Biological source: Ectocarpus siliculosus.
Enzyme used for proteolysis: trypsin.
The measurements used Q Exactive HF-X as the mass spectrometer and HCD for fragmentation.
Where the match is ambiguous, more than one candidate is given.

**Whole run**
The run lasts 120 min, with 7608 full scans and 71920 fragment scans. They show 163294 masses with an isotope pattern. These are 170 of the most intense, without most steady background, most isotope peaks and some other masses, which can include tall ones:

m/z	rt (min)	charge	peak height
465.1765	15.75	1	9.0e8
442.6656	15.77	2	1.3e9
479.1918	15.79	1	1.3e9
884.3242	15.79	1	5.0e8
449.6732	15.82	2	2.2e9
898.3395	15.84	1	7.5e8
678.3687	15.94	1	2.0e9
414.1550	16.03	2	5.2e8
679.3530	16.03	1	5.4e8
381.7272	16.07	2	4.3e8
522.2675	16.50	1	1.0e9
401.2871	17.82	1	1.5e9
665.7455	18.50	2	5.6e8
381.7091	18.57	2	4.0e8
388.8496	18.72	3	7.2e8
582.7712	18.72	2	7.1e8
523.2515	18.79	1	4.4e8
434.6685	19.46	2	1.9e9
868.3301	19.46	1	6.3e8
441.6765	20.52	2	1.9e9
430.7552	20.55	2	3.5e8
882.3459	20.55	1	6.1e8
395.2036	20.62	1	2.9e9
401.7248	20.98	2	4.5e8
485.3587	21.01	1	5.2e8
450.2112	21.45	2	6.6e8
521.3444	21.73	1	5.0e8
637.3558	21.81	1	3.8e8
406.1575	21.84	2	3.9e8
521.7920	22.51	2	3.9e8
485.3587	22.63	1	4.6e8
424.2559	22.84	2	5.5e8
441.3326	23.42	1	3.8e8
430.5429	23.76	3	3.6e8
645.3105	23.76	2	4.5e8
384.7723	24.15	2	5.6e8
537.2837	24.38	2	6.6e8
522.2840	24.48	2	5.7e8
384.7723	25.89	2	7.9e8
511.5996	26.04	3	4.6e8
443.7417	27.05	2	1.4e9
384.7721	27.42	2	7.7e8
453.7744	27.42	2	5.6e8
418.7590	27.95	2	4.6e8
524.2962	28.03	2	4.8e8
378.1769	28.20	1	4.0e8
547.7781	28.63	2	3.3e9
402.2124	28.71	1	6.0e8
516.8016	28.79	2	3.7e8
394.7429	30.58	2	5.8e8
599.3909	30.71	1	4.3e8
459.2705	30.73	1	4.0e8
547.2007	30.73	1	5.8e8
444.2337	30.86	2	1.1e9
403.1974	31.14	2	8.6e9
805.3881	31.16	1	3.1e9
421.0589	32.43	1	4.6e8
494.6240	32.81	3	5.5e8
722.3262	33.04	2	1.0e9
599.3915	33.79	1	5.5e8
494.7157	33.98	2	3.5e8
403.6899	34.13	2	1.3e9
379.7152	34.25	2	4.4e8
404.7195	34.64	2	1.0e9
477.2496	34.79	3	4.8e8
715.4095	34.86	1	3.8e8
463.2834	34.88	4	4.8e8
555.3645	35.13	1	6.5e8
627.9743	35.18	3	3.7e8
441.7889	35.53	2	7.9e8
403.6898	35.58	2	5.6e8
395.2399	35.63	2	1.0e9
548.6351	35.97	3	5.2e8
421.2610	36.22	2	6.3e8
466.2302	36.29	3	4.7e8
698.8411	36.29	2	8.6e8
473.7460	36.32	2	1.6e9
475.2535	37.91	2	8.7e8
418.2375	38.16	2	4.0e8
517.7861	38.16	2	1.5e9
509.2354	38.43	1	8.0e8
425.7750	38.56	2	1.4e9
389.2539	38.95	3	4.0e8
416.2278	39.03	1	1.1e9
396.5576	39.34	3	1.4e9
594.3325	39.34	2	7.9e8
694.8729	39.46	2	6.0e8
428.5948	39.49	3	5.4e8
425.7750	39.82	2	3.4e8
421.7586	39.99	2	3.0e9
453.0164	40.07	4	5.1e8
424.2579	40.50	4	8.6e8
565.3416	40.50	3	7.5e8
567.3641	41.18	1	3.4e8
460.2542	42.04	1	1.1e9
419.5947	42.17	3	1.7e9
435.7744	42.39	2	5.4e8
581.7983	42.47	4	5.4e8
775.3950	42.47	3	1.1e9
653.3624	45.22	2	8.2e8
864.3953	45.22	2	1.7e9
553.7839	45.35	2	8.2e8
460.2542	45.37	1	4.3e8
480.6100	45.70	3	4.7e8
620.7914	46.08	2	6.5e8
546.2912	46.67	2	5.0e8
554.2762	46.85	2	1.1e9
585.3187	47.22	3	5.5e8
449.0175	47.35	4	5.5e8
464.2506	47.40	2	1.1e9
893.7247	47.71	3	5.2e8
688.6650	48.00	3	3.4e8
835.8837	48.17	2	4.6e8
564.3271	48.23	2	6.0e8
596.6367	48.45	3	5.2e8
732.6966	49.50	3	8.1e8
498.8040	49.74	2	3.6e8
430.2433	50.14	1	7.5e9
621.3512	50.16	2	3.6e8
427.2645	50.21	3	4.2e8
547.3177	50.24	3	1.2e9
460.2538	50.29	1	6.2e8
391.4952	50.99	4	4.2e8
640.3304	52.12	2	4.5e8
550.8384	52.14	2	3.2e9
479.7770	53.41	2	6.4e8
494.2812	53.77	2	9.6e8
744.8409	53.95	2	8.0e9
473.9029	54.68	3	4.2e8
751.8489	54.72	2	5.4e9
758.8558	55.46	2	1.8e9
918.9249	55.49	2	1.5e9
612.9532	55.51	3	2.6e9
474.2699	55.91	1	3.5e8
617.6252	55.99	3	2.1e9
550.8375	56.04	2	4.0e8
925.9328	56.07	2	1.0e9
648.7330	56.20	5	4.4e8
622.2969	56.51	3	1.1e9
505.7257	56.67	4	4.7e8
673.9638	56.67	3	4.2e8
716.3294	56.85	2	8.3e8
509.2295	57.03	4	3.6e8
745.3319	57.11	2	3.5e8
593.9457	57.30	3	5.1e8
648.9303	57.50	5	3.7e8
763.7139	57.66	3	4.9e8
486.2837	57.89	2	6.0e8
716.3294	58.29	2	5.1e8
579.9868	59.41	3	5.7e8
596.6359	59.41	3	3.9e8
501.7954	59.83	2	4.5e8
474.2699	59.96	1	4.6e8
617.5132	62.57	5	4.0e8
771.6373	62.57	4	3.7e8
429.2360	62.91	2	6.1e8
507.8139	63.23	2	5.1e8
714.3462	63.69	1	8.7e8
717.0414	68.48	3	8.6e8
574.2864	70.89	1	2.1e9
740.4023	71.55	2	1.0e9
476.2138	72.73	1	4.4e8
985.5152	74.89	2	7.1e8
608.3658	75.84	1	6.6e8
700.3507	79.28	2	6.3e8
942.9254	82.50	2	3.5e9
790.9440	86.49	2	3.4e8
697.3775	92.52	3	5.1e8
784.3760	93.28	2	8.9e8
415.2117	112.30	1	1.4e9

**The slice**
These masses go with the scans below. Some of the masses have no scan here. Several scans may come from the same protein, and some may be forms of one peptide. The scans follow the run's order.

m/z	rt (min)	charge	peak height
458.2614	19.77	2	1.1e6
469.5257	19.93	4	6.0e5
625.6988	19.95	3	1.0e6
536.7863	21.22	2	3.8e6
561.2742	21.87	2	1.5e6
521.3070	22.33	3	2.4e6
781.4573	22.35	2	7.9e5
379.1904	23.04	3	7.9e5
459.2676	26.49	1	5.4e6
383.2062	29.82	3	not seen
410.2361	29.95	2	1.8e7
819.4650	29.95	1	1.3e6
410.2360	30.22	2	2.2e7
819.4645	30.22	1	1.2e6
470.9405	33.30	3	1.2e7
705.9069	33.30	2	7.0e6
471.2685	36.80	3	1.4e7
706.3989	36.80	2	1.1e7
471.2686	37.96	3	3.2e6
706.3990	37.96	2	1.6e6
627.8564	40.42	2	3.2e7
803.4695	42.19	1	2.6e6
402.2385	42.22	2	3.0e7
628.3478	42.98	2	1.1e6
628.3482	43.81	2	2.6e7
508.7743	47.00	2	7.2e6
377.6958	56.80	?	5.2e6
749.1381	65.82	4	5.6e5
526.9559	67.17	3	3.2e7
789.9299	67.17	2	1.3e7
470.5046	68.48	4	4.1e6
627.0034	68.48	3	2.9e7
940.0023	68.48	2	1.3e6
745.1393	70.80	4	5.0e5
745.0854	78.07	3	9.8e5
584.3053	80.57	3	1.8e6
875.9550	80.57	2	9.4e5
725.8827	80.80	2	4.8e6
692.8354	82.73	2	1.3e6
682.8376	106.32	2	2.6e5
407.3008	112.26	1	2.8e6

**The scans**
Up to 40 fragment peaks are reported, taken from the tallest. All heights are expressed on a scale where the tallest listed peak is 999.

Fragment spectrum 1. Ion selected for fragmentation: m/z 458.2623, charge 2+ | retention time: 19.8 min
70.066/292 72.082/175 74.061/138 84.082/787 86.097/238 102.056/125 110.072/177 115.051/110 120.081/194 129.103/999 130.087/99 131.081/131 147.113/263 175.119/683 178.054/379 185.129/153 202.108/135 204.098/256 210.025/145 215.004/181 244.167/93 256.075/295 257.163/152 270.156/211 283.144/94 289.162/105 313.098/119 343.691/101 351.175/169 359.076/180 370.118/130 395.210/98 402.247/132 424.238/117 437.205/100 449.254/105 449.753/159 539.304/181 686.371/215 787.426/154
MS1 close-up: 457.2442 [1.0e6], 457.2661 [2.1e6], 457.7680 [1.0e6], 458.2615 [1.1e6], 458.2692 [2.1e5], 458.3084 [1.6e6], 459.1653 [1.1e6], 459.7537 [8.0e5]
Interpretation: KTFHINR - 0.99
Source protein: Small ribosomal subunit protein bS16c (rps16, D1J702)
Interpreted peaks: 74.06 (immonium T), 84.08 (immonium K-NH3), 86.10 (immonium L/I), 110.07 (immonium H), 120.08 (immonium F), 175.12 (y1), 270.16 (y4++), 289.16 (y2), 343.69 (y5++), 402.25 (y3), 449.25 (parent-H2O++), 449.75 (parent-NH3++), 539.30 (y4), 686.37 (y5), 787.43 (y6)

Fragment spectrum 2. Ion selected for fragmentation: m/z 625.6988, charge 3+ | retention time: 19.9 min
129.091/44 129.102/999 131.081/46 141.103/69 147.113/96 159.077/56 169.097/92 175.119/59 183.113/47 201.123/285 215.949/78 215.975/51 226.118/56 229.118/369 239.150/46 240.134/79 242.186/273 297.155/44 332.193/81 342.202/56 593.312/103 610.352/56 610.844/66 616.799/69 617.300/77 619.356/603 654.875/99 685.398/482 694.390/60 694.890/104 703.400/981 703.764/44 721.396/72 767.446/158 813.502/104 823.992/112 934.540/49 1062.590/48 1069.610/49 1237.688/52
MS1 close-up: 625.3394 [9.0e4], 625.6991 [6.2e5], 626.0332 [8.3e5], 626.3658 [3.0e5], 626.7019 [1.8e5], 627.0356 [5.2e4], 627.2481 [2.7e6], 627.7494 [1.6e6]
Interpretation: EVLKPAPAGAQKPQKGQK - 0.99
Source protein: peptidylprolyl isomerase (Esi_0343_0034, D7FYG9)
Interpreted peaks: 129.10 (y1-H2O), 141.10 (int(PA-CO)), 147.11 (y1), 169.10 (int(PA)), 201.12 (a2), 226.12 (int(PQ)), 229.12 (b2), 240.13 (int(APA)), 242.19 (int(LK)), 297.16 (int(APAG)), 332.19 (y3), 342.20 (b3), 610.84 (y12-NH3++), 619.36 (y12++), 654.88 (y13++), 685.40 (y6), 694.89 (y14-NH3++), 703.40 (y14++), 767.45 (y15++), 823.99 (y16++), 934.54 (b10), 1062.59 (b11), 1069.61 (y10)

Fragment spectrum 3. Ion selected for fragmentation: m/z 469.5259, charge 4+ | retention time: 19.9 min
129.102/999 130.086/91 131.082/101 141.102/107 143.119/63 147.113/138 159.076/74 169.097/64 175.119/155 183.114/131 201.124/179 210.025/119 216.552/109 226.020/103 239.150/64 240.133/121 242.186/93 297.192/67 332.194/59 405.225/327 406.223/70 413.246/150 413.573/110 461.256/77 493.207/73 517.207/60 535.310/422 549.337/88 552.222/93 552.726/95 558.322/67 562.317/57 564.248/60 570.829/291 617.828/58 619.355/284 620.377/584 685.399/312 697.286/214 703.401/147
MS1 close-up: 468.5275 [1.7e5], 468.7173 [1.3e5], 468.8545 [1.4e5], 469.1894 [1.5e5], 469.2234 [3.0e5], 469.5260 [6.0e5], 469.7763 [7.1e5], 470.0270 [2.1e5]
The same neutral mass as scan 2, in a different charge state and at about the same time. Shared peaks include that scan's y1, y3, y6, y12++ and y14++.
Interpretation: EVLKPAPAGAQKPQKGQK - 0.90
Source protein: peptidylprolyl isomerase (Esi_0343_0034, D7FYG9)
Interpreted peaks: 129.10 (y1-H2O), 130.09 (y1-NH3), 141.10 (int(PA-CO)), 147.11 (y1), 169.10 (int(PA)), 201.12 (a2), 240.13 (int(APA)), 242.19 (int(LK)), 297.19 (int(KPA)), 332.19 (y3), 535.31 (y10++), 549.34 (b5-H2O), 562.32 (y11-NH3++), 570.83 (y11++), 619.36 (y12++), 620.38 (b6-H2O), 685.40 (y6), 703.40 (y14++)

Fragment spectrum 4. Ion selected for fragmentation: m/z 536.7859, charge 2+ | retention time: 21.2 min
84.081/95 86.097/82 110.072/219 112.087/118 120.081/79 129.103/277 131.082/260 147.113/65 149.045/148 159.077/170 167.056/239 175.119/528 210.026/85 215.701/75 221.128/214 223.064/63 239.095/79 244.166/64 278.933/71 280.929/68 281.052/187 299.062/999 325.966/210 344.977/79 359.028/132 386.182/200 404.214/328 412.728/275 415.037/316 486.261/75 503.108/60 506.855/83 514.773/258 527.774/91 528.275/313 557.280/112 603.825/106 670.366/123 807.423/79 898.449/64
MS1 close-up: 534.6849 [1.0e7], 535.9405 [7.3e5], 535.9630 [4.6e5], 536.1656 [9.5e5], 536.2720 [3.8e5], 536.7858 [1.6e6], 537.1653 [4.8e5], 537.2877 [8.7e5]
Interpretation: TFHINRER - 0.99
Source protein: Small ribosomal subunit protein bS16c (rps16, D1J702)
Interpreted peaks: 86.10 (immonium L/I), 110.07 (immonium H), 112.09 (immonium R-NH3), 120.08 (immonium F), 175.12 (y1), 221.13 (a2), 386.18 (b3), 404.21 (y6-NH3++), 412.73 (y6++), 486.26 (y7++), 527.77 (parent-H2O++), 528.28 (parent-NH3++), 557.28 (y4-NH3), 670.37 (y5-NH3), 807.42 (y6-NH3), 898.45 (b7)

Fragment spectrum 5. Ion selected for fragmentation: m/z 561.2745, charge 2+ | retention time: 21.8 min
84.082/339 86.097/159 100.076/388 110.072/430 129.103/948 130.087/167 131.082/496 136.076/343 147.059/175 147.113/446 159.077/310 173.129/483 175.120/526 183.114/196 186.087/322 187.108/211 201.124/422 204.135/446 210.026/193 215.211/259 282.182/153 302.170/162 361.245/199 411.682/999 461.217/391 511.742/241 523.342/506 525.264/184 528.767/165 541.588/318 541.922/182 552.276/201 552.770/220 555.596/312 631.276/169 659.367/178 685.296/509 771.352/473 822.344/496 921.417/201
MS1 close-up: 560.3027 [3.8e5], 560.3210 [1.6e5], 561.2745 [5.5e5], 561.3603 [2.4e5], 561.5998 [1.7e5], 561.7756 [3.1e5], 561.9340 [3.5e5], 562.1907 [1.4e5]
Interpretation: VTVHC[Carbamidomethyl]TGYGK - 0.99
Source protein: peptidylprolyl isomerase (Esi_0343_0034, D7FYG9)
Interpreted peaks: 84.08 (immonium K-NH3), 110.07 (immonium H), 129.10 (y1-H2O), 130.09 (y1-NH3), 131.08 (int(TG-CO)), 136.08 (immonium Y), 147.11 (y1), 159.08 (int(TG)), 173.13 (a2), 183.11 (b2-H2O), 187.11 (y2-NH3), 201.12 (b2), 204.14 (y2), 282.18 (b3-H2O), 411.68 (y7++), 461.22 (y8++), 511.74 (y9++), 525.26 (y5), 552.28 (parent-H2O++), 552.77 (parent-NH3++), 685.30 (y6), 822.34 (y7), 921.42 (y8)

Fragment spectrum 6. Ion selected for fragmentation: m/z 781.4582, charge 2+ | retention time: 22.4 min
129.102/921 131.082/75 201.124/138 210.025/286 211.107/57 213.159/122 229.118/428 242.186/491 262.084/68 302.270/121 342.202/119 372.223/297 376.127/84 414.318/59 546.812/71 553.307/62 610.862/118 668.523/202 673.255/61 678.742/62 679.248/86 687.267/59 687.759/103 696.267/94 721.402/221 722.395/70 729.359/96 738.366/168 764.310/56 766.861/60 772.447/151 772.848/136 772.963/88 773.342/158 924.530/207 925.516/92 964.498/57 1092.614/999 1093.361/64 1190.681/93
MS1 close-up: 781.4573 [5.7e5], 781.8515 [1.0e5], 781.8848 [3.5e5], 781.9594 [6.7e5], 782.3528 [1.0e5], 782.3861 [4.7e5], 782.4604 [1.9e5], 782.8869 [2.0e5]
Relative to scan 2, the neutral mass is about 313.17 Da lighter. Recurring here: that scan's b2 and b3. Moved by the same mass, divided by the ion's charge: scan 2's y6 to 372.22 (y3 here), y14++ to 546.81 (y11++ here), y15++ to 610.86 (y12++ here).
Interpretation: EVLKPAPAGAQKPQK - 0.85
Source protein: peptidylprolyl isomerase (Esi_0343_0034, D7FYG9)
Interpreted peaks: 129.10 (y1-H2O), 201.12 (a2), 211.11 (b2-H2O), 229.12 (b2), 342.20 (b3), 372.22 (y3), 546.81 (y11++), 553.31 (int(PAGAQK)), 610.86 (y12++), 772.45 (parent-H2O++), 924.53 (y9), 1092.61 (y11), 1190.68 (b12)

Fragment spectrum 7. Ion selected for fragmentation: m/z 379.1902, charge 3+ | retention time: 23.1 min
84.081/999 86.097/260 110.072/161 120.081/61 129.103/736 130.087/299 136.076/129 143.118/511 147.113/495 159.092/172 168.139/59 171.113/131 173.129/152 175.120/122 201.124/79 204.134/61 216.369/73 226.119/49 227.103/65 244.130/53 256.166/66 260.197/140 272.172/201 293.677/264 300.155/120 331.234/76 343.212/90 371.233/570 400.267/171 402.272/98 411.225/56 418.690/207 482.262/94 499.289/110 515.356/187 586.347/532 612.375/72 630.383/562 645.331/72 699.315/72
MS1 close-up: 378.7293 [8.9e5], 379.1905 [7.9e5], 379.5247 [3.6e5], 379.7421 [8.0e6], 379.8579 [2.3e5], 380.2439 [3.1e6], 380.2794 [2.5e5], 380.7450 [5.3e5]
Relative to scan 5, this peptide measures about 14.01 Da heavier. Recurring here: that scan's b2, y1 and y2. Shifted by that mass, divided by the ion's charge: scan 5's y6 to 699.32, y7++ to 418.69.
Interpretation: VTVHC[Propionamide]TGYGK - 0.70
Source protein: peptidylprolyl isomerase (Esi_0343_0034, D7FYG9), if the peptide is right
Interpreted peaks: 84.08 (immonium K-NH3), 110.07 (immonium H), 129.10 (y1-H2O), 130.09 (y1-NH3), 136.08 (immonium Y), 147.11 (y1), 173.13 (a2), 201.12 (b2), 204.13 (y2), 418.69 (y7++), 699.32 (y6)

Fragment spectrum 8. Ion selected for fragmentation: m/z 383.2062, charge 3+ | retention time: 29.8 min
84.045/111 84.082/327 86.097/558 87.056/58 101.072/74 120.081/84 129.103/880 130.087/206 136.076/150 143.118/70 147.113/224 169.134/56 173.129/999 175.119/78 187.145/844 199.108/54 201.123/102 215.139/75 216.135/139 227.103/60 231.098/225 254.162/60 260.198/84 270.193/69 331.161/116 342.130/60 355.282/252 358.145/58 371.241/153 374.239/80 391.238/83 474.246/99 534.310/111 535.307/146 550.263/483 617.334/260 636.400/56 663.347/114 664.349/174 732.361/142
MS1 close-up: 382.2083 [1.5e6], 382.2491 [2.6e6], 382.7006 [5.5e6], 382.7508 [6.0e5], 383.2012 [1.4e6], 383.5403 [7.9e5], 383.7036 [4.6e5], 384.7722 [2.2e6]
Interpretation: SLSKDPEMLK - 0.99
Source protein: NAD(P)-binding domain-containing protein (Esi_0120_0054, D7FIH3)
Interpreted peaks: 84.05 (immonium E-H2O), 84.08 (immonium K-NH3), 86.10 (immonium L/I), 129.10 (y1-H2O), 130.09 (y1-NH3), 147.11 (y1), 173.13 (a2), 201.12 (b2), 260.20 (y2), 331.16 (int(SKD)), 342.13 (int(DPE)), 358.15 (int(PEM)), 391.24 (y3), 474.25 (y8++), 617.33 (y5), 732.36 (y6)

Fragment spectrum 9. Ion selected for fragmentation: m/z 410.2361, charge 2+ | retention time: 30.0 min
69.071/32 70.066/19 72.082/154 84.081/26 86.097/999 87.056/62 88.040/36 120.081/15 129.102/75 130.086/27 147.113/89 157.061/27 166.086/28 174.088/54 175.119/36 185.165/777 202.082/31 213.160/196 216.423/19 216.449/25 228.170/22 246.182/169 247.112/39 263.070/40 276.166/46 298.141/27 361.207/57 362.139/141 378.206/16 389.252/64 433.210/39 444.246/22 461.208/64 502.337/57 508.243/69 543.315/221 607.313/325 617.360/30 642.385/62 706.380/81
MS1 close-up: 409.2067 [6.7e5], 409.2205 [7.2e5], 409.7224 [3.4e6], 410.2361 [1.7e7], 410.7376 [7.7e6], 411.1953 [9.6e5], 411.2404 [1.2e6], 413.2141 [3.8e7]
Interpretation: IVVM[Oxidation]DVK - 0.99
Source protein: Small ribosomal subunit protein bS16c (rps16, D1J702)
Interpreted peaks: 72.08 (immonium V), 84.08 (immonium K-NH3), 86.10 (immonium L/I), 88.04 (immonium D), 129.10 (y1-H2O), 130.09 (y1-NH3), 147.11 (y1), 185.17 (a2), 213.16 (b2), 228.17 (y2-H2O), 246.18 (y2), 247.11 (int(VM[Oxidation])), 263.07 (int(M[Oxidation]D)), 361.21 (y3), 362.14 (int(VM[Oxidation]D)), 444.25 (y4-CH4SO), 461.21 (int(VVM[Oxidation]D)), 508.24 (y4), 543.32 (y5-CH4SO), 607.31 (y5), 642.39 (y6-CH4SO), 706.38 (y6)

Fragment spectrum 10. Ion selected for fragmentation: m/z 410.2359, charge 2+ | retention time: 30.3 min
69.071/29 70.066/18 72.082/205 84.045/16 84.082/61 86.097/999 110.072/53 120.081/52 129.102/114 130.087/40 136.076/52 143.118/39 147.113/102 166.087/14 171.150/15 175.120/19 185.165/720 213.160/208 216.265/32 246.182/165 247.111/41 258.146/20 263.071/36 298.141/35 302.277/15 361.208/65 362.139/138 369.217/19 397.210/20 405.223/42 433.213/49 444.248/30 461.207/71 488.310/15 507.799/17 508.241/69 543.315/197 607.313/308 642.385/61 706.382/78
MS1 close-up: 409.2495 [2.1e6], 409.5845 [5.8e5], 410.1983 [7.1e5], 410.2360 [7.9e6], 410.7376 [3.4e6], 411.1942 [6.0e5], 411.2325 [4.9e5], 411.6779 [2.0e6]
The same precursor as scan 9 and at about the same time. Shared peaks include that scan's b2, y1, y2, y3, y4, y5 and y6.
Interpretation: IVVM[Oxidation]DVK - 0.99
Source protein: Small ribosomal subunit protein bS16c (rps16, D1J702)
Interpreted peaks: 72.08 (immonium V), 84.08 (immonium K-NH3), 86.10 (immonium L/I), 129.10 (y1-H2O), 130.09 (y1-NH3), 147.11 (y1), 185.17 (a2), 213.16 (b2), 246.18 (y2), 247.11 (int(VM[Oxidation])), 263.07 (int(M[Oxidation]D)), 361.21 (y3), 362.14 (int(VM[Oxidation]D)), 444.25 (y4-CH4SO), 461.21 (int(VVM[Oxidation]D)), 508.24 (y4), 543.32 (y5-CH4SO), 607.31 (y5), 642.39 (y6-CH4SO), 706.38 (y6)

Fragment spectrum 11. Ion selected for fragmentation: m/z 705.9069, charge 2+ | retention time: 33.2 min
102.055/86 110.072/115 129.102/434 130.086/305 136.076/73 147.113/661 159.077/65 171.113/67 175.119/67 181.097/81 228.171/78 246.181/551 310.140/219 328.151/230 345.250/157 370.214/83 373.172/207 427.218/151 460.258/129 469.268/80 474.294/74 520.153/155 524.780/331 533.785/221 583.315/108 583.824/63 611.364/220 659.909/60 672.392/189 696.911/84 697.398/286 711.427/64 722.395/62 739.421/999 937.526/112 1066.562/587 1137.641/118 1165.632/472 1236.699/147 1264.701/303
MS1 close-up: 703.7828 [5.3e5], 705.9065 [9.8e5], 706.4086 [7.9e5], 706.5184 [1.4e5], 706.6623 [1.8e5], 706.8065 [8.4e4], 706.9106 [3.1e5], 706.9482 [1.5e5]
Interpretation: RLANGVQPTEVVK - 0.99
Source protein: Small ribosomal subunit protein bS16c (rps16, D1J702)
Interpreted peaks: 102.06 (immonium E), 129.10 (y1-H2O), 130.09 (y1-NH3), 147.11 (y1), 228.17 (y2-H2O), 246.18 (y2), 310.14 (int(PTE-H2O)), 328.15 (int(PTE)), 345.25 (y3), 370.21 (b7++), 427.22 (int(PTEV)), 460.26 (b9-H2O++), 469.27 (b9++), 474.29 (y4), 524.78 (b10-H2O++), 533.79 (b10++), 583.32 (b11++), 611.36 (b6), 672.39 (y6), 697.40 (parent-NH3++), 711.43 (a7), 722.40 (b7-NH3), 739.42 (b7), 937.53 (b9), 1066.56 (b10), 1137.64 (a11), 1165.63 (b11), 1236.70 (y12-H2O), 1264.70 (b12)

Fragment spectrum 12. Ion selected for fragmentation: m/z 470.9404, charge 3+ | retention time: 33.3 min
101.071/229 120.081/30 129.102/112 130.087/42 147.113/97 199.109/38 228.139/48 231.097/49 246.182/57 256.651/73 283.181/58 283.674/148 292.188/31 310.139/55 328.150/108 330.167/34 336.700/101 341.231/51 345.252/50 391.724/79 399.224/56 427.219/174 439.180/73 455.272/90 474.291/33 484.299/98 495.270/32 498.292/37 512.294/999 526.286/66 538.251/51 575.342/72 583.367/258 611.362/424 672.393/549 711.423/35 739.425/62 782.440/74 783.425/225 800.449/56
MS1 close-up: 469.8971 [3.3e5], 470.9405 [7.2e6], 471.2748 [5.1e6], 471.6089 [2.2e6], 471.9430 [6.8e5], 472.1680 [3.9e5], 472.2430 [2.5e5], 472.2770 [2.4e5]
Same neutral mass as scan 11, in a different charge state and at about the same time. Recurring here: that scan's b6, b7, y1, y2, y3, y4 and y6.
Interpretation: RLANGVQPTEVVK - 0.99
Source protein: Small ribosomal subunit protein bS16c (rps16, D1J702)
Interpreted peaks: 101.07 (immonium Q), 129.10 (y1-H2O), 130.09 (y1-NH3), 147.11 (y1), 199.11 (int(PT)), 228.14 (b4++), 231.10 (int(TE)), 246.18 (y2), 256.65 (b5++), 310.14 (int(PTE-H2O)), 328.15 (int(PTE)), 330.17 (int(TEV)), 336.70 (y6++), 341.23 (b3), 345.25 (y3), 391.72 (y7-H2O++), 427.22 (int(PTEV)), 455.27 (b4), 474.29 (y4), 484.30 (a5), 495.27 (b5-NH3), 512.29 (b5), 526.29 (int(PTEVV)), 575.34 (y5), 583.37 (a6), 611.36 (b6), 672.39 (y6), 711.42 (a7), 739.43 (b7), 782.44 (y7-H2O), 783.43 (y7-NH3), 800.45 (y7)

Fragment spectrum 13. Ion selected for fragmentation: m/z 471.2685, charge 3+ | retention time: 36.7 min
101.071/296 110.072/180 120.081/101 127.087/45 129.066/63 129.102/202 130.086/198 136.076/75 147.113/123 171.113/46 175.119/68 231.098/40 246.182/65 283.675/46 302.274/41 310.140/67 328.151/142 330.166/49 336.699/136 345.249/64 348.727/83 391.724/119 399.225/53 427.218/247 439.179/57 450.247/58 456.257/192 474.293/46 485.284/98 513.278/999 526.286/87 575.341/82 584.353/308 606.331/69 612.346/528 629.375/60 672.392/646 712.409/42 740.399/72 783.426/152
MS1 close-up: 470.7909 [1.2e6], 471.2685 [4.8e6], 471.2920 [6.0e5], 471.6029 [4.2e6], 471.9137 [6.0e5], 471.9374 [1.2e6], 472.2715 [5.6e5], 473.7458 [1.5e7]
Compared with scan 12, this peptide measures about 0.98 Da heavier. Recurring here: that scan's y1, y2, y3, y4, y5, y6 and y6++. Moved by the same mass: that scan's b4 to 456.26, b5 to 513.28, b6 to 612.35, b7 to 740.40.
Interpretation: RLAN[Deamidated]GVQPTEVVK - 0.95
Source protein: Small ribosomal subunit protein bS16c (rps16, D1J702)
Interpreted peaks: 101.07 (immonium Q), 127.09 (b2-NH3++), 129.10 (y1-H2O), 130.09 (y1-NH3), 147.11 (y1), 231.10 (int(TE)), 246.18 (y2), 310.14 (int(PTE-H2O)), 328.15 (int(PTE)), 330.17 (int(TEV)), 336.70 (y6++), 345.25 (y3), 391.72 (y7-H2O++), 427.22 (int(PTEV)), 456.26 (b4), 474.29 (y4), 485.28 (a5), 513.28 (b5), 526.29 (int(PTEVV)), 575.34 (y5), 584.35 (a6), 612.35 (b6), 672.39 (y6), 712.41 (a7), 740.40 (b7), 783.43 (y7-NH3)

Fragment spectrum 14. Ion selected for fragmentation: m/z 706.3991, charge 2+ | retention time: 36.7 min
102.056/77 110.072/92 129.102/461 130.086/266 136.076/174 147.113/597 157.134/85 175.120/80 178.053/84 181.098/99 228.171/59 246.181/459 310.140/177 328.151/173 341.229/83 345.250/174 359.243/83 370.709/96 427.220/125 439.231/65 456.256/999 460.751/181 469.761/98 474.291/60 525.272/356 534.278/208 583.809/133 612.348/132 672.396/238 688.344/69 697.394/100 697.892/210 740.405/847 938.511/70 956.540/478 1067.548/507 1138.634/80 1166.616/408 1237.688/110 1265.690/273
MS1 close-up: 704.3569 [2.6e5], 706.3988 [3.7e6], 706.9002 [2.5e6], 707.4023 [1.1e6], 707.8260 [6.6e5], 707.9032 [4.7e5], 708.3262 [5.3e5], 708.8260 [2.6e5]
Same neutral mass as scan 13, in a different charge state and at about the same time. Shared peaks include scan 13's b4, b6, b7, y1, y2, y3, y4 and y6.
Interpretation: RLAN[Deamidated]GVQPTEVVK - 0.99
Source protein: Small ribosomal subunit protein bS16c (rps16, D1J702)
Interpreted peaks: 102.06 (immonium E), 129.10 (y1-H2O), 130.09 (y1-NH3), 147.11 (y1), 228.17 (y2-H2O), 246.18 (y2), 310.14 (int(PTE-H2O)), 328.15 (int(PTE)), 341.23 (b3), 345.25 (y3), 370.71 (b7++), 427.22 (int(PTEV)), 439.23 (b4-NH3), 456.26 (b4), 460.75 (b9-H2O++), 469.76 (b9++), 474.29 (y4), 525.27 (b10-H2O++), 534.28 (b10++), 583.81 (b11++), 612.35 (b6), 672.40 (y6), 697.39 (parent-H2O++), 697.89 (parent-NH3++), 740.41 (b7), 938.51 (b9), 956.54 (y9), 1067.55 (b10), 1166.62 (b11), 1237.69 (y12-H2O), 1265.69 (b12)

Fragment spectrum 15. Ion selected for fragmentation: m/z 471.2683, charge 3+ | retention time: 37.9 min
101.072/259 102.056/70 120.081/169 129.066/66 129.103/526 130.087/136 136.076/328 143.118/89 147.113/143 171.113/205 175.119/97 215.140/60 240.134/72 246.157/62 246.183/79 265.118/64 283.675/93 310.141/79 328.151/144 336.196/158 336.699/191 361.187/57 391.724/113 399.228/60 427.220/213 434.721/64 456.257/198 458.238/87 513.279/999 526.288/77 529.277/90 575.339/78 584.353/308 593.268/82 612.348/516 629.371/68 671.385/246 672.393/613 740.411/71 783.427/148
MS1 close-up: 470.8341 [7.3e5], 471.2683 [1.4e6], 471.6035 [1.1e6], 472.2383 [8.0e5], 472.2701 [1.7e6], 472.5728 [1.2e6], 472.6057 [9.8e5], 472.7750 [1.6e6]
Same neutral mass as scan 14, in a different charge state. The peaks in common include that scan's b4, b6, b7, y1, y2 and y6.
Interpretation: RLAN[Deamidated]GVQPTEVVK - 0.95
Source protein: Small ribosomal subunit protein bS16c (rps16, D1J702)
Interpreted peaks: 101.07 (immonium Q), 102.06 (immonium E), 129.10 (y1-H2O), 130.09 (y1-NH3), 147.11 (y1), 246.18 (y2), 310.14 (int(PTE-H2O)), 328.15 (int(PTE)), 336.70 (y6++), 391.72 (y7-H2O++), 427.22 (int(PTEV)), 456.26 (b4), 513.28 (b5), 526.29 (int(PTEVV)), 575.34 (y5), 584.35 (a6), 612.35 (b6), 672.39 (y6), 740.41 (b7), 783.43 (y7-NH3)

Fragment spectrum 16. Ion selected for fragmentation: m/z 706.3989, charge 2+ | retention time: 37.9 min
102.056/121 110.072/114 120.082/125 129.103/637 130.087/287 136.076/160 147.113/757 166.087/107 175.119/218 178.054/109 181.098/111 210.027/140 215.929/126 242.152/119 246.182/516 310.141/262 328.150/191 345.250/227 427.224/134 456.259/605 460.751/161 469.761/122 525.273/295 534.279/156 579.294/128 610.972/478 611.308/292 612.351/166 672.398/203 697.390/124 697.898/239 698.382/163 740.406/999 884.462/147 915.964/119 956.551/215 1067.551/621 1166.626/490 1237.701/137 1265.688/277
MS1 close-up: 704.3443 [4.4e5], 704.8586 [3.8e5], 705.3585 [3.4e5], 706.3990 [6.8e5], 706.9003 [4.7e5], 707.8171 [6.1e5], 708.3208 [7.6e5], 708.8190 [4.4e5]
The same neutral mass as scan 15, at another charge and at about the same time. Recurring here: that scan's b4, b6, b7, y1, y2 and y6.
Interpretation: RLAN[Deamidated]GVQPTEVVK - 0.98
Source protein: Small ribosomal subunit protein bS16c (rps16, D1J702)
Interpreted peaks: 102.06 (immonium E), 129.10 (y1-H2O), 130.09 (y1-NH3), 147.11 (y1), 246.18 (y2), 310.14 (int(PTE-H2O)), 328.15 (int(PTE)), 345.25 (y3), 456.26 (b4), 460.75 (b9-H2O++), 469.76 (b9++), 525.27 (b10-H2O++), 534.28 (b10++), 612.35 (b6), 672.40 (y6), 697.39 (parent-H2O++), 740.41 (b7), 956.55 (y9), 1067.55 (b10), 1166.63 (b11), 1237.70 (a12), 1265.69 (b12)

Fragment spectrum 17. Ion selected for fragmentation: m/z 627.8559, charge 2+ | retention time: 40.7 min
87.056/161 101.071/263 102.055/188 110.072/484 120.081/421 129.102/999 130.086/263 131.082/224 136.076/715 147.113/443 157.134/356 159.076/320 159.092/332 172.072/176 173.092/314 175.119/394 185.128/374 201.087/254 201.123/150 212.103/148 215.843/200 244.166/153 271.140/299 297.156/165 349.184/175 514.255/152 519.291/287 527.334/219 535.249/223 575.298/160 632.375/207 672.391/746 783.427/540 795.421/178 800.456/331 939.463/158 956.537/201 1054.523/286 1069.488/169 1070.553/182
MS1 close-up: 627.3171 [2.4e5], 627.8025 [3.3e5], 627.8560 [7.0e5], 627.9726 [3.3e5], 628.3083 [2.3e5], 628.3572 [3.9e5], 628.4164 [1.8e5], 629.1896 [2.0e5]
Relative to scan 12, the neutral mass is about 156.10 Da lighter. The peaks in common include scan 12's y1, y6 and y7. Shifted by that mass: scan 12's b3 to 185.13 (b2 here).
Interpretation: LANGVQPTEVVK - 0.90
Source protein: Small ribosomal subunit protein bS16c (rps16, D1J702)
Interpreted peaks: 87.06 (immonium N), 101.07 (immonium Q), 102.06 (immonium E), 129.10 (y1-H2O), 130.09 (y1-NH3), 147.11 (y1), 157.13 (a2), 185.13 (b2), 271.14 (int(NGV)), 672.39 (y6), 783.43 (y7-NH3), 800.46 (y7), 956.54 (y9)

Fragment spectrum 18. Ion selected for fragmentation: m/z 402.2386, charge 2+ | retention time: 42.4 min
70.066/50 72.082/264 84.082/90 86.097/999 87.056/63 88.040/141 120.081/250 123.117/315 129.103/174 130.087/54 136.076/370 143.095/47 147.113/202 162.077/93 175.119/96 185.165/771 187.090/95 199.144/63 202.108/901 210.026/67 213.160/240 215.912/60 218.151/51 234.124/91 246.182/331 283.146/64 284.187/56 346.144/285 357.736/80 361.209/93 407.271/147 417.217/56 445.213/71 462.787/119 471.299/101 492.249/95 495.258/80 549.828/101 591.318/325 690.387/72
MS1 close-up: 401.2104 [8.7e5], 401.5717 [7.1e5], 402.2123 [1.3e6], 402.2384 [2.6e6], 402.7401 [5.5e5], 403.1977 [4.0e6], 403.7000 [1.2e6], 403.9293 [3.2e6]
Compared with scan 10, the neutral mass is about 15.99 Da lighter. Recurring here: that scan's b2, y1, y2 and y3. Moved by the same mass: that scan's y4 to 492.25, y5 to 591.32, y6 to 690.39.
Interpretation: IVVMDVK - 0.99
Source protein: Small ribosomal subunit protein bS16c (rps16, D1J702)
Interpreted peaks: 72.08 (immonium V), 84.08 (immonium K-NH3), 86.10 (immonium L/I), 88.04 (immonium D), 129.10 (y1-H2O), 130.09 (y1-NH3), 147.11 (y1), 185.17 (a2), 199.14 (int(VV)), 213.16 (b2), 246.18 (y2), 346.14 (int(VMD)), 361.21 (y3), 445.21 (int(VVMD)), 492.25 (y4), 591.32 (y5), 690.39 (y6)

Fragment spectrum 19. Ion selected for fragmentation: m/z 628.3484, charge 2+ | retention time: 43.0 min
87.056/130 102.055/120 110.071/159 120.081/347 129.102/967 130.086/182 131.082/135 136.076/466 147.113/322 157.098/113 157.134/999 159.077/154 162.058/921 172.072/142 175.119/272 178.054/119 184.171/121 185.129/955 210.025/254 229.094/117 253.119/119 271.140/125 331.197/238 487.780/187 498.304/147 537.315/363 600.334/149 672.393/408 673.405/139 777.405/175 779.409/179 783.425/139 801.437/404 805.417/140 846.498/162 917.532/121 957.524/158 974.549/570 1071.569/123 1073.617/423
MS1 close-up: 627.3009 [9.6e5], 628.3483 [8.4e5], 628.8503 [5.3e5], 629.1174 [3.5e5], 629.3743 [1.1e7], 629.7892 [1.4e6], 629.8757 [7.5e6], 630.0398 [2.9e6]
Compared with scan 17, this peptide measures about 0.98 Da heavier. Recurring here: that scan's b2, y1 and y6. Shifted by that mass: scan 17's y7 to 801.44, y9 to 957.52.
Interpretation: LANGVQ[Deamidated]PTEVVK - 0.90
Source protein: Small ribosomal subunit protein bS16c (rps16, D1J702)
Interpreted peaks: 87.06 (immonium N), 102.06 (immonium E), 129.10 (y1-H2O), 130.09 (y1-NH3), 147.11 (y1), 157.13 (a2), 185.13 (b2), 271.14 (int(NGV)), 672.39 (y6), 783.43 (y7-H2O), 801.44 (y7), 957.52 (y9), 1071.57 (y10)

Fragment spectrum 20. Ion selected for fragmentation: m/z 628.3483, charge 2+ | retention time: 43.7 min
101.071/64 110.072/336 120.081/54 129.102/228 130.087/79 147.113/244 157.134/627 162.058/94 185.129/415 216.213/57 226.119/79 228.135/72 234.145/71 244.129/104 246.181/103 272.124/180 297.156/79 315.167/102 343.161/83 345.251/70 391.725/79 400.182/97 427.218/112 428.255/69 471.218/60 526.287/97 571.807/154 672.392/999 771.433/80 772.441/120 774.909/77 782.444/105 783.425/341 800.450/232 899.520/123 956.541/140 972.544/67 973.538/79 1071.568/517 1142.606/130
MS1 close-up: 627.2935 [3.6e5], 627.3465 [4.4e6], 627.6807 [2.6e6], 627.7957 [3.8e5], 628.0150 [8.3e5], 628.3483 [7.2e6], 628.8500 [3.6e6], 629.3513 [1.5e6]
The same precursor as scan 19. A modification may sit on another residue here, which would move the fragments between the two sites. Recurring here: that scan's b2, y1, y6 and y10.
Interpretation: LAN[Deamidated]GVQPTEVVK - 0.99
Source protein: Small ribosomal subunit protein bS16c (rps16, D1J702)
Interpreted peaks: 101.07 (immonium Q), 129.10 (y1-H2O), 130.09 (y1-NH3), 147.11 (y1), 157.13 (a2), 185.13 (b2), 226.12 (int(QP)), 228.14 (int(VQ)), 246.18 (y2), 272.12 (int(N[Deamidated]GV)), 343.16 (int(AN[Deamidated]GV)), 345.25 (y3), 391.73 (y7-H2O++), 400.18 (int(N[Deamidated]GVQ)), 427.22 (int(PTEV)), 526.29 (int(PTEVV)), 571.81 (y11++), 672.39 (y6), 782.44 (y7-H2O), 783.43 (y7-NH3), 800.45 (y7), 899.52 (y8), 956.54 (y9), 1071.57 (y10), 1142.61 (y11)

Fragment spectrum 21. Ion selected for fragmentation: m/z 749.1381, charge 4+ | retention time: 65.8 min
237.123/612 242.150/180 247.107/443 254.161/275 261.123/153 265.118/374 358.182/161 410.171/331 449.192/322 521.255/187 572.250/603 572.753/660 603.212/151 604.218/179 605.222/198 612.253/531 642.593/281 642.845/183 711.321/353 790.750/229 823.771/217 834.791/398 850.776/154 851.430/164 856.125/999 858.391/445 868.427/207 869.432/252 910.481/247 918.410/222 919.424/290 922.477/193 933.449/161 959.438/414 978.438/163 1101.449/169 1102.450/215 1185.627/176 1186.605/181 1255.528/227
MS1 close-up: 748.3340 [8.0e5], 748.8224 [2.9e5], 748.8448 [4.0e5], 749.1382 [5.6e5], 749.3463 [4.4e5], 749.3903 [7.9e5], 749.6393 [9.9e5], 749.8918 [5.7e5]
Interpretation: YTYPVLTQLRPVPLVQM[Oxidation]SKNDEEEK - 0.60
Source protein: NAD(P)-binding domain-containing protein (Esi_0120_0054, D7FIH3), if the peptide is right
Interpreted peaks: 237.12 (a2), 247.11 (b2-H2O), 265.12 (b2), 410.17 (b3-H2O), 790.75 (y20+++), 823.77 (y21+++), 856.13 (y22+++), 910.48 (y23+++), 978.44 (y8), 1185.63 (y20++)

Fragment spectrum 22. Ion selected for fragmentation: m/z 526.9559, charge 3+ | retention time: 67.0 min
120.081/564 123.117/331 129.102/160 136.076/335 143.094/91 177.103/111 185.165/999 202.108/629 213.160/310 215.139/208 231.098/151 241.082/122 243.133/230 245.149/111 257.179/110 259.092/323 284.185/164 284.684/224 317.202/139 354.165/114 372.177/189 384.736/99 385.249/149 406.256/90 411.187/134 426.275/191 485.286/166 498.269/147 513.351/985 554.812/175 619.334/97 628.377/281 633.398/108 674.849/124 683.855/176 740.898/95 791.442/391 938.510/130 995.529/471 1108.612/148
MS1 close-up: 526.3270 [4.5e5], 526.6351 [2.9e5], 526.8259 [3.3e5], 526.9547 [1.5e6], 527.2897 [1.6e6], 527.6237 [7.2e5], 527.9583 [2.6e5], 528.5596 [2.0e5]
Interpretation: VLEELGFYDPIRK - 0.99
Source protein: Small ribosomal subunit protein bS16c (rps16, D1J702)
Interpreted peaks: 120.08 (immonium F), 129.10 (y1-H2O), 136.08 (immonium Y), 185.17 (a2), 213.16 (b2), 215.14 (int(LE-CO)), 231.10 (int(EE-CO)), 241.08 (int(EE-H2O)), 243.13 (int(LE)), 257.18 (y4++), 259.09 (int(EE)), 354.17 (int(LEE-H2O)), 372.18 (int(LEE)), 498.27 (y8++), 513.35 (y4), 554.81 (y9++), 619.33 (y10++), 628.38 (y5), 674.85 (y11-H2O++), 683.86 (y11++), 791.44 (y6), 938.51 (y7), 995.53 (y8), 1108.61 (y9)

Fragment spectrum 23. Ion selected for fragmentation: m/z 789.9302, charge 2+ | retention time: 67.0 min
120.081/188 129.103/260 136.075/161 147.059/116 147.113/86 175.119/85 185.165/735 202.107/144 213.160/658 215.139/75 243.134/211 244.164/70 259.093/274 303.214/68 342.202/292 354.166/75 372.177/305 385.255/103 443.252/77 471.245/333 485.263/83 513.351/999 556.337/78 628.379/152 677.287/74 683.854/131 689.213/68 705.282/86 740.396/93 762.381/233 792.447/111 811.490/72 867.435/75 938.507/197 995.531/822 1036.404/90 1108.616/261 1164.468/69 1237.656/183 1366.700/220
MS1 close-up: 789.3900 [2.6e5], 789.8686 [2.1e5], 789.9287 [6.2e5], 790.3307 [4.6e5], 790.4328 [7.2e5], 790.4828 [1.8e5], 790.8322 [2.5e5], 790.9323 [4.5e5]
The same neutral mass as scan 22, in a different charge state and at about the same time. Recurring here: that scan's b2, y4, y5, y7, y8, y9 and y11++.
Interpretation: VLEELGFYDPIRK - 0.99
Source protein: Small ribosomal subunit protein bS16c (rps16, D1J702)
Interpreted peaks: 120.08 (immonium F), 129.10 (y1-H2O), 136.08 (immonium Y), 147.11 (y1), 185.17 (a2), 213.16 (b2), 215.14 (int(LE-CO)), 243.13 (int(LE)), 259.09 (int(EE)), 303.21 (y2), 342.20 (b3), 354.17 (int(LEE-H2O)), 372.18 (int(LEE)), 443.25 (a4), 471.25 (b4), 485.26 (int(LEEL)), 513.35 (y4), 628.38 (y5), 683.85 (y11++), 740.40 (y12++), 938.51 (y7), 995.53 (y8), 1108.62 (y9), 1237.66 (y10), 1366.70 (y11)

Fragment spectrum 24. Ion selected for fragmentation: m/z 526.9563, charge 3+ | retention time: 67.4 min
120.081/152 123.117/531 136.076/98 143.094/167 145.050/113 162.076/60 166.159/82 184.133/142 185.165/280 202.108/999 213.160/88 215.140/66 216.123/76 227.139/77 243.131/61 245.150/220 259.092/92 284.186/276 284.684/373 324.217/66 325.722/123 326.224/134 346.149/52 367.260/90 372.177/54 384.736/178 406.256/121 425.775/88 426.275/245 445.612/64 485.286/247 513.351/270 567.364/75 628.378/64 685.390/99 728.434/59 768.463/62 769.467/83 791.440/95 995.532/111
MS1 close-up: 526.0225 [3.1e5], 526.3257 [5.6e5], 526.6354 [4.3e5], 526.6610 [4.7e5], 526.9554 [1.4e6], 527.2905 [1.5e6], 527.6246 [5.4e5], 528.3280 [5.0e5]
The same precursor as scan 22 and at about the same time. Shared peaks include scan 22's b2, y4, y5, y6 and y8.
Interpretation: VLEELGFYDPIRK - 0.90
Source protein: Small ribosomal subunit protein bS16c (rps16, D1J702)
Interpreted peaks: 120.08 (immonium F), 136.08 (immonium Y), 185.17 (a2), 213.16 (b2), 513.35 (y4), 628.38 (y5), 791.44 (y6), 995.53 (y8)

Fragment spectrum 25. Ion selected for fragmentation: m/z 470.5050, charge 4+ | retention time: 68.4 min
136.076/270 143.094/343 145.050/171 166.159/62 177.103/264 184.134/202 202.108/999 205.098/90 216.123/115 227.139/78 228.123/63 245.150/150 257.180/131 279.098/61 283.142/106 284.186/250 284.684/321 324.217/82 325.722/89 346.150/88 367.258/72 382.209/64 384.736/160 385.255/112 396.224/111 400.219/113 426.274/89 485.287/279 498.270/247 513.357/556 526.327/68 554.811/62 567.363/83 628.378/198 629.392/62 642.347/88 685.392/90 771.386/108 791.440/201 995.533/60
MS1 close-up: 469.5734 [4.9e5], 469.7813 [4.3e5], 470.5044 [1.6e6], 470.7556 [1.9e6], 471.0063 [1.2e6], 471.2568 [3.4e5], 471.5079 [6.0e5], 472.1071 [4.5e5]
Against scan 24, the neutral mass is about 300.14 Da heavier. Shared peaks include that scan's y4, y5, y6 and y8.
Interpretation: DGKVLEELGFYDPIRK - 0.90
Source protein: Small ribosomal subunit protein bS16c (rps16, D1J702)
Interpreted peaks: 136.08 (immonium Y), 257.18 (y4++), 283.14 (b3-H2O), 382.21 (b4-H2O), 396.22 (y6++), 400.22 (b4), 498.27 (y8++), 513.36 (y4), 554.81 (y9++), 628.38 (y5), 642.35 (b6), 771.39 (b7), 791.44 (y6), 995.53 (y8)

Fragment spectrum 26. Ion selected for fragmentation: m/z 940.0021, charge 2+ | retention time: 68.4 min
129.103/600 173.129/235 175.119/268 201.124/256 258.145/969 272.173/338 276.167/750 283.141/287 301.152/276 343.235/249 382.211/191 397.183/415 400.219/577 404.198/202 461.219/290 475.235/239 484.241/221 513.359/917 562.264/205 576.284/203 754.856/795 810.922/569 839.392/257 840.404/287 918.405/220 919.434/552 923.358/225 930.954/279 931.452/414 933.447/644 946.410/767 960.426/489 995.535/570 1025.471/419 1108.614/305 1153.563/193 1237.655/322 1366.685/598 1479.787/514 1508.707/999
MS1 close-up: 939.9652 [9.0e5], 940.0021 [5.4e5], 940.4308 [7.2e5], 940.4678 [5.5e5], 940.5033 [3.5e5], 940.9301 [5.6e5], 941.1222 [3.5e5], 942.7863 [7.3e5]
The same neutral mass as scan 25, at another charge and at about the same time. Recurring here: scan 25's b4, y4 and y8.
Interpretation: DGKVLEELGFYDPIRK - 0.90
Source protein: Small ribosomal subunit protein bS16c (rps16, D1J702)
Interpreted peaks: 129.10 (y1-H2O), 283.14 (b3-H2O), 301.15 (b3), 382.21 (b4-H2O), 400.22 (b4), 513.36 (y4), 995.54 (y8), 1108.61 (y9), 1237.66 (y10), 1366.69 (y11), 1479.79 (y12)
Probably mixed in: SIGLPEEKWFVSDDTR/2 at m/z 939.97, with 175.12 (y1), 201.12 (b2), 258.15 (b3), 276.17 (y2), 839.39 (y7), 1025.47 (y8), 1153.56 (y9), 1508.71 (y12)

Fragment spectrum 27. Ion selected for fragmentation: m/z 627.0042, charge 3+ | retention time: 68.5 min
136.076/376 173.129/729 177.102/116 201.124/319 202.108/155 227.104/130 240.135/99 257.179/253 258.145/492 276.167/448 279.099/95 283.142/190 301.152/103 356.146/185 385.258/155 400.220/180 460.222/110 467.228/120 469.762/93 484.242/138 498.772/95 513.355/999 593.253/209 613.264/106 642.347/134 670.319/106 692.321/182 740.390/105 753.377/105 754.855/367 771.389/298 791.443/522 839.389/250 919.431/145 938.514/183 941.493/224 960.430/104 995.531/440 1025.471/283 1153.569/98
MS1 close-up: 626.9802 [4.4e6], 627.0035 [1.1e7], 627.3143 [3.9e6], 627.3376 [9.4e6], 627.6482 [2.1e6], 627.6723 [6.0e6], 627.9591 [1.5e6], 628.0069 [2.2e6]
Same neutral mass as scan 25, at another charge and at about the same time. Recurring here: scan 25's b4, b6, b7, y4, y4++, y6 and y8.
Interpretation: DGKVLEELGFYDPIRK - 0.99
Source protein: Small ribosomal subunit protein bS16c (rps16, D1J702)
Interpreted peaks: 136.08 (immonium Y), 257.18 (y4++), 279.10 (int(YD)), 283.14 (b3-H2O), 301.15 (b3), 400.22 (b4), 469.76 (y7++), 513.36 (y4), 642.35 (b6), 740.39 (y12++), 753.38 (b7-H2O), 771.39 (b7), 791.44 (y6), 938.51 (y7), 941.49 (b9), 995.53 (y8)
Probably mixed in: SIGLPEEKWFVSDDTR/3 at m/z 626.98, with 201.12 (b2), 258.15 (b3), 276.17 (y2), 593.25 (y5), 692.32 (y6), 839.39 (y7), 1025.47 (y8), 1153.57 (y9)

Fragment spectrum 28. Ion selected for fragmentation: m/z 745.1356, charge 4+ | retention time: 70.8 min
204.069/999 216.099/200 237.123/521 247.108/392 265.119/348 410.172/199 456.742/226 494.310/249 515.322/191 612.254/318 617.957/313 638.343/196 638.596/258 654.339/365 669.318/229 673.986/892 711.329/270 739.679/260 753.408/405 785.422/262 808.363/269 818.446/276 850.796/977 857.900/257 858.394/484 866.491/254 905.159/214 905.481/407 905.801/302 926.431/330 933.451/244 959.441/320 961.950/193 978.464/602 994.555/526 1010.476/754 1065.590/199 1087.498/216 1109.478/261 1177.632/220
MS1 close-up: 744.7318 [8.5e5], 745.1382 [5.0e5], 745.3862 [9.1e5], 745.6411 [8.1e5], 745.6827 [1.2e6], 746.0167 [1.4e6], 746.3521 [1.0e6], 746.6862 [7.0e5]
Interpretation: YTYPVLTQLRPVPLVQMSKNDEEEK - 0.60
Source protein: NAD(P)-binding domain-containing protein (Esi_0120_0054, D7FIH3), if the peptide is right
Interpreted peaks: 237.12 (a2), 247.11 (b2-H2O), 265.12 (b2), 410.17 (b3-H2O), 785.42 (y20+++), 818.45 (y21+++), 850.80 (y22+++), 905.16 (y23+++), 1109.48 (y9), 1177.63 (y20++)

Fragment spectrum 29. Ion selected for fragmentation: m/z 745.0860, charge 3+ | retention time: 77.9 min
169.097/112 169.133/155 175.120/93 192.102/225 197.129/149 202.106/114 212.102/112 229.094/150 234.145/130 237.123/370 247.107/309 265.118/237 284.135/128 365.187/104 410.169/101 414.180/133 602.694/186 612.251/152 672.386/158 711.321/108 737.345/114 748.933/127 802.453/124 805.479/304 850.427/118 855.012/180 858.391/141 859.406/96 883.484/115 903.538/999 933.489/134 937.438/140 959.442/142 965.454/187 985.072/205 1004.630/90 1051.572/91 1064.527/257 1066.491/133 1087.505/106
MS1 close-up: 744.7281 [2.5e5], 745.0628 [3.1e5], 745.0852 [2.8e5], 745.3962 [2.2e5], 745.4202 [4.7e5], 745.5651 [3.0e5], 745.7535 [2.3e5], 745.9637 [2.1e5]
Interpretation: YTYPVLTQLRPVPLVQMSK - 0.90
Source protein: NAD(P)-binding domain-containing protein (Esi_0120_0054, D7FIH3)
Interpreted peaks: 169.13 (int(PV-CO)), 197.13 (int(PV)), 234.15 (y2), 237.12 (a2), 247.11 (b2-H2O), 265.12 (b2), 365.19 (y3), 410.17 (b3-H2O), 602.69 (y16+++), 748.93 (y13++), 802.45 (y7), 805.48 (y14++), 855.01 (y15++), 903.54 (y16++), 985.07 (y17++)

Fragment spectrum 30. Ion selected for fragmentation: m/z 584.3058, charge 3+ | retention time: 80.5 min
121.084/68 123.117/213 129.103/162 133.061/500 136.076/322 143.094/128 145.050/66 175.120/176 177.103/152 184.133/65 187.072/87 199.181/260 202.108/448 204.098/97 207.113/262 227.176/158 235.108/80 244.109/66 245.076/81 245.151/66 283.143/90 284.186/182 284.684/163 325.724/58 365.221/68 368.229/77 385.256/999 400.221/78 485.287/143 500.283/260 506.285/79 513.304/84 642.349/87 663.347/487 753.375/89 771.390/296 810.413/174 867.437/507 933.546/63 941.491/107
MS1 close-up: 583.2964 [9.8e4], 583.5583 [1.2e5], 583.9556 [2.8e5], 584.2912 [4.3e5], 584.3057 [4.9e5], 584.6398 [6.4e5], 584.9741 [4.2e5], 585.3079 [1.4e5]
Compared with scan 26, this peptide measures about 128.09 Da lighter. The peaks in common include that scan's b4. Shifted by that mass: scan 26's y4 to 385.26 (y3 here), y8 to 867.44 (y7 here).
Interpretation: DGKVLEELGFYDPIR - 0.99
Source protein: Small ribosomal subunit protein bS16c (rps16, D1J702)
Interpreted peaks: 136.08 (immonium Y), 175.12 (y1), 283.14 (b3-H2O), 368.23 (y3-NH3), 385.26 (y3), 400.22 (b4), 500.28 (y4), 513.30 (b5), 642.35 (b6), 663.35 (y5), 753.38 (b7-H2O), 771.39 (b7), 810.41 (y6), 867.44 (y7), 941.49 (b9)

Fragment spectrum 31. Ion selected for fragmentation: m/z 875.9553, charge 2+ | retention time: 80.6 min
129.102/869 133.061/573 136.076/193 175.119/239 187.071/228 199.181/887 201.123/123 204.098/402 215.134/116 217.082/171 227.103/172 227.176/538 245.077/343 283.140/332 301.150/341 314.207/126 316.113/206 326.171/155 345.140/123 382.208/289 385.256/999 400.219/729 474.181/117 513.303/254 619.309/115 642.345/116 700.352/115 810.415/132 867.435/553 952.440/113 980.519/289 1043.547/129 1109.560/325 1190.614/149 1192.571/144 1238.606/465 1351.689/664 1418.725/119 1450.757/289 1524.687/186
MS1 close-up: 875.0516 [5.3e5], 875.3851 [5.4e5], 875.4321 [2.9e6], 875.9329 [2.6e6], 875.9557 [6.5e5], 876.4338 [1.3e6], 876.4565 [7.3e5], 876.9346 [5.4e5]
The same neutral mass as scan 30, at another charge and at about the same time. Shared peaks include that scan's b4, b5, b6, y1, y3, y6 and y7.
Interpretation: DGKVLEELGFYDPIR - 0.99
Source protein: Small ribosomal subunit protein bS16c (rps16, D1J702)
Interpreted peaks: 136.08 (immonium Y), 175.12 (y1), 283.14 (b3-H2O), 301.15 (b3), 326.17 (int(DPI)), 382.21 (b4-H2O), 385.26 (y3), 400.22 (b4), 513.30 (b5), 642.35 (b6), 810.42 (y6), 867.44 (y7), 980.52 (y8), 1109.56 (y9), 1238.61 (y10), 1351.69 (y11), 1450.76 (y12)

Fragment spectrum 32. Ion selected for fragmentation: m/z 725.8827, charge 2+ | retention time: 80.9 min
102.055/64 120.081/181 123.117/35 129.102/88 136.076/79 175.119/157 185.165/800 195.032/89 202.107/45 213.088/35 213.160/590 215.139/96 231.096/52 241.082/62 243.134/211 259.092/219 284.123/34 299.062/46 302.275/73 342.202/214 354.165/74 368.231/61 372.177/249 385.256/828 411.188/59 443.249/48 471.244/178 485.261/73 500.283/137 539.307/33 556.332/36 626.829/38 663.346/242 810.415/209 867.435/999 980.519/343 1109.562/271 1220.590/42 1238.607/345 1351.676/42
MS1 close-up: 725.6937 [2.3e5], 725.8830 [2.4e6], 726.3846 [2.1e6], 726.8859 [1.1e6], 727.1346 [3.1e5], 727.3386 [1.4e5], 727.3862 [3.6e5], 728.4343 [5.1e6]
Compared with scan 23, the neutral mass is about 128.10 Da lighter. The peaks in common include scan 23's b2, b3 and b4. Moved by the same mass: scan 23's y2 to 175.12 (y1 here), y4 to 385.26 (y3 here), y5 to 500.28 (y4 here), y7 to 810.42 (y6 here), y8 to 867.44 (y7 here).
Interpretation: VLEELGFYDPIR - 0.99
Source protein: Small ribosomal subunit protein bS16c (rps16, D1J702)
Interpreted peaks: 102.06 (immonium E), 120.08 (immonium F), 136.08 (immonium Y), 175.12 (y1), 185.17 (a2), 213.09 (int(DP)), 213.16 (b2), 215.14 (int(LE-CO)), 231.10 (int(EE-CO)), 241.08 (int(EE-H2O)), 243.13 (int(LE)), 259.09 (int(EE)), 342.20 (b3), 354.17 (int(LEE-H2O)), 368.23 (y3-NH3), 372.18 (int(LEE)), 385.26 (y3), 443.25 (a4), 471.24 (b4), 485.26 (int(LEEL)), 500.28 (y4), 663.35 (y5), 810.42 (y6), 867.44 (y7), 980.52 (y8), 1109.56 (y9), 1220.59 (y10-H2O), 1238.61 (y10)

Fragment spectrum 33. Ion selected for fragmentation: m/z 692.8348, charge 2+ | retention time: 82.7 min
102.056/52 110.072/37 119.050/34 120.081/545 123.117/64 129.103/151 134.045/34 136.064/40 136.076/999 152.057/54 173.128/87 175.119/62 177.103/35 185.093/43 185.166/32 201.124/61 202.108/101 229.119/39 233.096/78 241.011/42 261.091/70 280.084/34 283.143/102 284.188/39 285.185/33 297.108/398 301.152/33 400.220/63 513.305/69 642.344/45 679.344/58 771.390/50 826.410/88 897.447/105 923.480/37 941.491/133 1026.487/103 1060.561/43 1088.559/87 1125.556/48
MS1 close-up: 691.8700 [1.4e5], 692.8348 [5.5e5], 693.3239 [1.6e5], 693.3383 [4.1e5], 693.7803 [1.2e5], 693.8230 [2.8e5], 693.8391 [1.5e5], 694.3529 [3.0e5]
Compared with scan 30, this peptide measures about 366.24 Da lighter. The peaks in common include that scan's b4, b5, b6, b7 and b9. Moved by the same mass: scan 30's y4 to 134.05 (y1 here), y5 to 297.11 (y2 here).
Interpretation: DGKVLEELGFYD - 0.99
Source protein: Small ribosomal subunit protein bS16c (rps16, D1J702)
Interpreted peaks: 102.06 (immonium E), 120.08 (immonium F), 134.05 (y1), 136.08 (immonium Y), 283.14 (b3-H2O), 297.11 (y2), 301.15 (b3), 400.22 (b4), 513.31 (b5), 642.34 (b6), 771.39 (b7), 923.48 (b9-H2O), 941.49 (b9), 1088.56 (b10)

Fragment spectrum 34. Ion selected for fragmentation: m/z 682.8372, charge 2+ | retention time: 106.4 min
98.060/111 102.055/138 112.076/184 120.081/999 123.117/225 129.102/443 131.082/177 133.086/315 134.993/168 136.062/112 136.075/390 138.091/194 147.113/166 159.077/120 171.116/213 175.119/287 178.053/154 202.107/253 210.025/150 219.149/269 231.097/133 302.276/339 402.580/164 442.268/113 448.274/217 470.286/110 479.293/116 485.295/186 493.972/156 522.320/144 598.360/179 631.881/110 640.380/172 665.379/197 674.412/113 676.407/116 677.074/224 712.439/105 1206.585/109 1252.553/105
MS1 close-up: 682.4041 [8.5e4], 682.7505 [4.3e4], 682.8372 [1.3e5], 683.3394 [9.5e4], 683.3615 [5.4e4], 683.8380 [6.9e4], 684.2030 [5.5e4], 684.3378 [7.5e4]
Interpretation: no confident match

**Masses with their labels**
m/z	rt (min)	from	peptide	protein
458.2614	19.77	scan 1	KTFHINR	rps16
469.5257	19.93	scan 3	EVLKPAPAGAQKPQKGQK	peptidylprolyl isomerase (D7FYG9)
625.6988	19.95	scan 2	EVLKPAPAGAQKPQKGQK	peptidylprolyl isomerase (D7FYG9)
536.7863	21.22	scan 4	TFHINRER	rps16
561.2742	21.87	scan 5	VTVHC[Carbamidomethyl]TGYGK	peptidylprolyl isomerase (D7FYG9)
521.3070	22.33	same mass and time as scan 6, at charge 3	EVLKPAPAGAQKPQK	peptidylprolyl isomerase (D7FYG9)
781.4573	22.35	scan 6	EVLKPAPAGAQKPQK	peptidylprolyl isomerase (D7FYG9)
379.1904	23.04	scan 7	VTVHC[Propionamide]TGYGK (uncertain)	peptidylprolyl isomerase (D7FYG9), if the peptide is right
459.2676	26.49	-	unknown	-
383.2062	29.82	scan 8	SLSKDPEMLK	NAD(P)-binding domain-containing protein (D7FIH3)
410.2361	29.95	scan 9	IVVM[Oxidation]DVK	rps16
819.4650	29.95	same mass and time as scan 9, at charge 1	IVVM[Oxidation]DVK	rps16
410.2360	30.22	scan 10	IVVM[Oxidation]DVK	rps16
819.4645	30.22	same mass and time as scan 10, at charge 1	IVVM[Oxidation]DVK	rps16
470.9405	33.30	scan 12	RLANGVQPTEVVK	rps16
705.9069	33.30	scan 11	RLANGVQPTEVVK	rps16
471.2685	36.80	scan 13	RLAN[Deamidated]GVQPTEVVK	rps16
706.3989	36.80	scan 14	RLAN[Deamidated]GVQPTEVVK	rps16
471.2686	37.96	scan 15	RLAN[Deamidated]GVQPTEVVK	rps16
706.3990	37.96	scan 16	RLAN[Deamidated]GVQPTEVVK	rps16
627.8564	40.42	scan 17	LANGVQPTEVVK	rps16
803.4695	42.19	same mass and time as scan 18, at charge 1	IVVMDVK	rps16
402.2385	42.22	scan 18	IVVMDVK	rps16
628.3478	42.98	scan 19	LANGVQ[Deamidated]PTEVVK	rps16
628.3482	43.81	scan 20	LAN[Deamidated]GVQPTEVVK	rps16
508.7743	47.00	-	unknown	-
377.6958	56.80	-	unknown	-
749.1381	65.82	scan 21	YTYPVLTQLRPVPLVQM[Oxidation]SKNDEEEK (uncertain)	NAD(P)-binding domain-containing protein (D7FIH3), if the peptide is right
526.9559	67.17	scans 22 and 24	VLEELGFYDPIRK	rps16
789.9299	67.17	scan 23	VLEELGFYDPIRK	rps16
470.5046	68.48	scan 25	DGKVLEELGFYDPIRK	rps16
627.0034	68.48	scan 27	DGKVLEELGFYDPIRK	rps16
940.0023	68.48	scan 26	DGKVLEELGFYDPIRK	rps16
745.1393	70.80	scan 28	YTYPVLTQLRPVPLVQMSKNDEEEK (uncertain)	NAD(P)-binding domain-containing protein (D7FIH3), if the peptide is right
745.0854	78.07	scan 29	YTYPVLTQLRPVPLVQMSK	NAD(P)-binding domain-containing protein (D7FIH3)
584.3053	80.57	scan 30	DGKVLEELGFYDPIR	rps16
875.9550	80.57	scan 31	DGKVLEELGFYDPIR	rps16
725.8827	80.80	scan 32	VLEELGFYDPIR	rps16
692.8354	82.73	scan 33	DGKVLEELGFYD	rps16
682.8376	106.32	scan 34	unknown	-
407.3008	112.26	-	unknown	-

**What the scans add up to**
- Scans 1, 4, 9, 10, 11, 12, 13, 14, 15, 16, 17, 18, 19, 20, 22, 23, 24, 25, 26, 27, 30, 31, 32 and 33: 10 peptides of Small ribosomal subunit protein bS16c (rps16, D1J702). These scans cover residues 19-25, 29-52 and 56-68 of its 77 residues.
- Scans 2, 3, 5 and 6: 3 peptides of peptidylprolyl isomerase (Esi_0343_0034, D7FYG9). These scans cover residues 6-33 of its 113 residues. Scan 7 may belong here too.
- Scans 8 and 29: 2 peptides of NAD(P)-binding domain-containing protein (Esi_0120_0054, D7FIH3). These scans cover residues 890-899 and 904-922 of its 928 residues. Scans 21 and 28 may belong here too.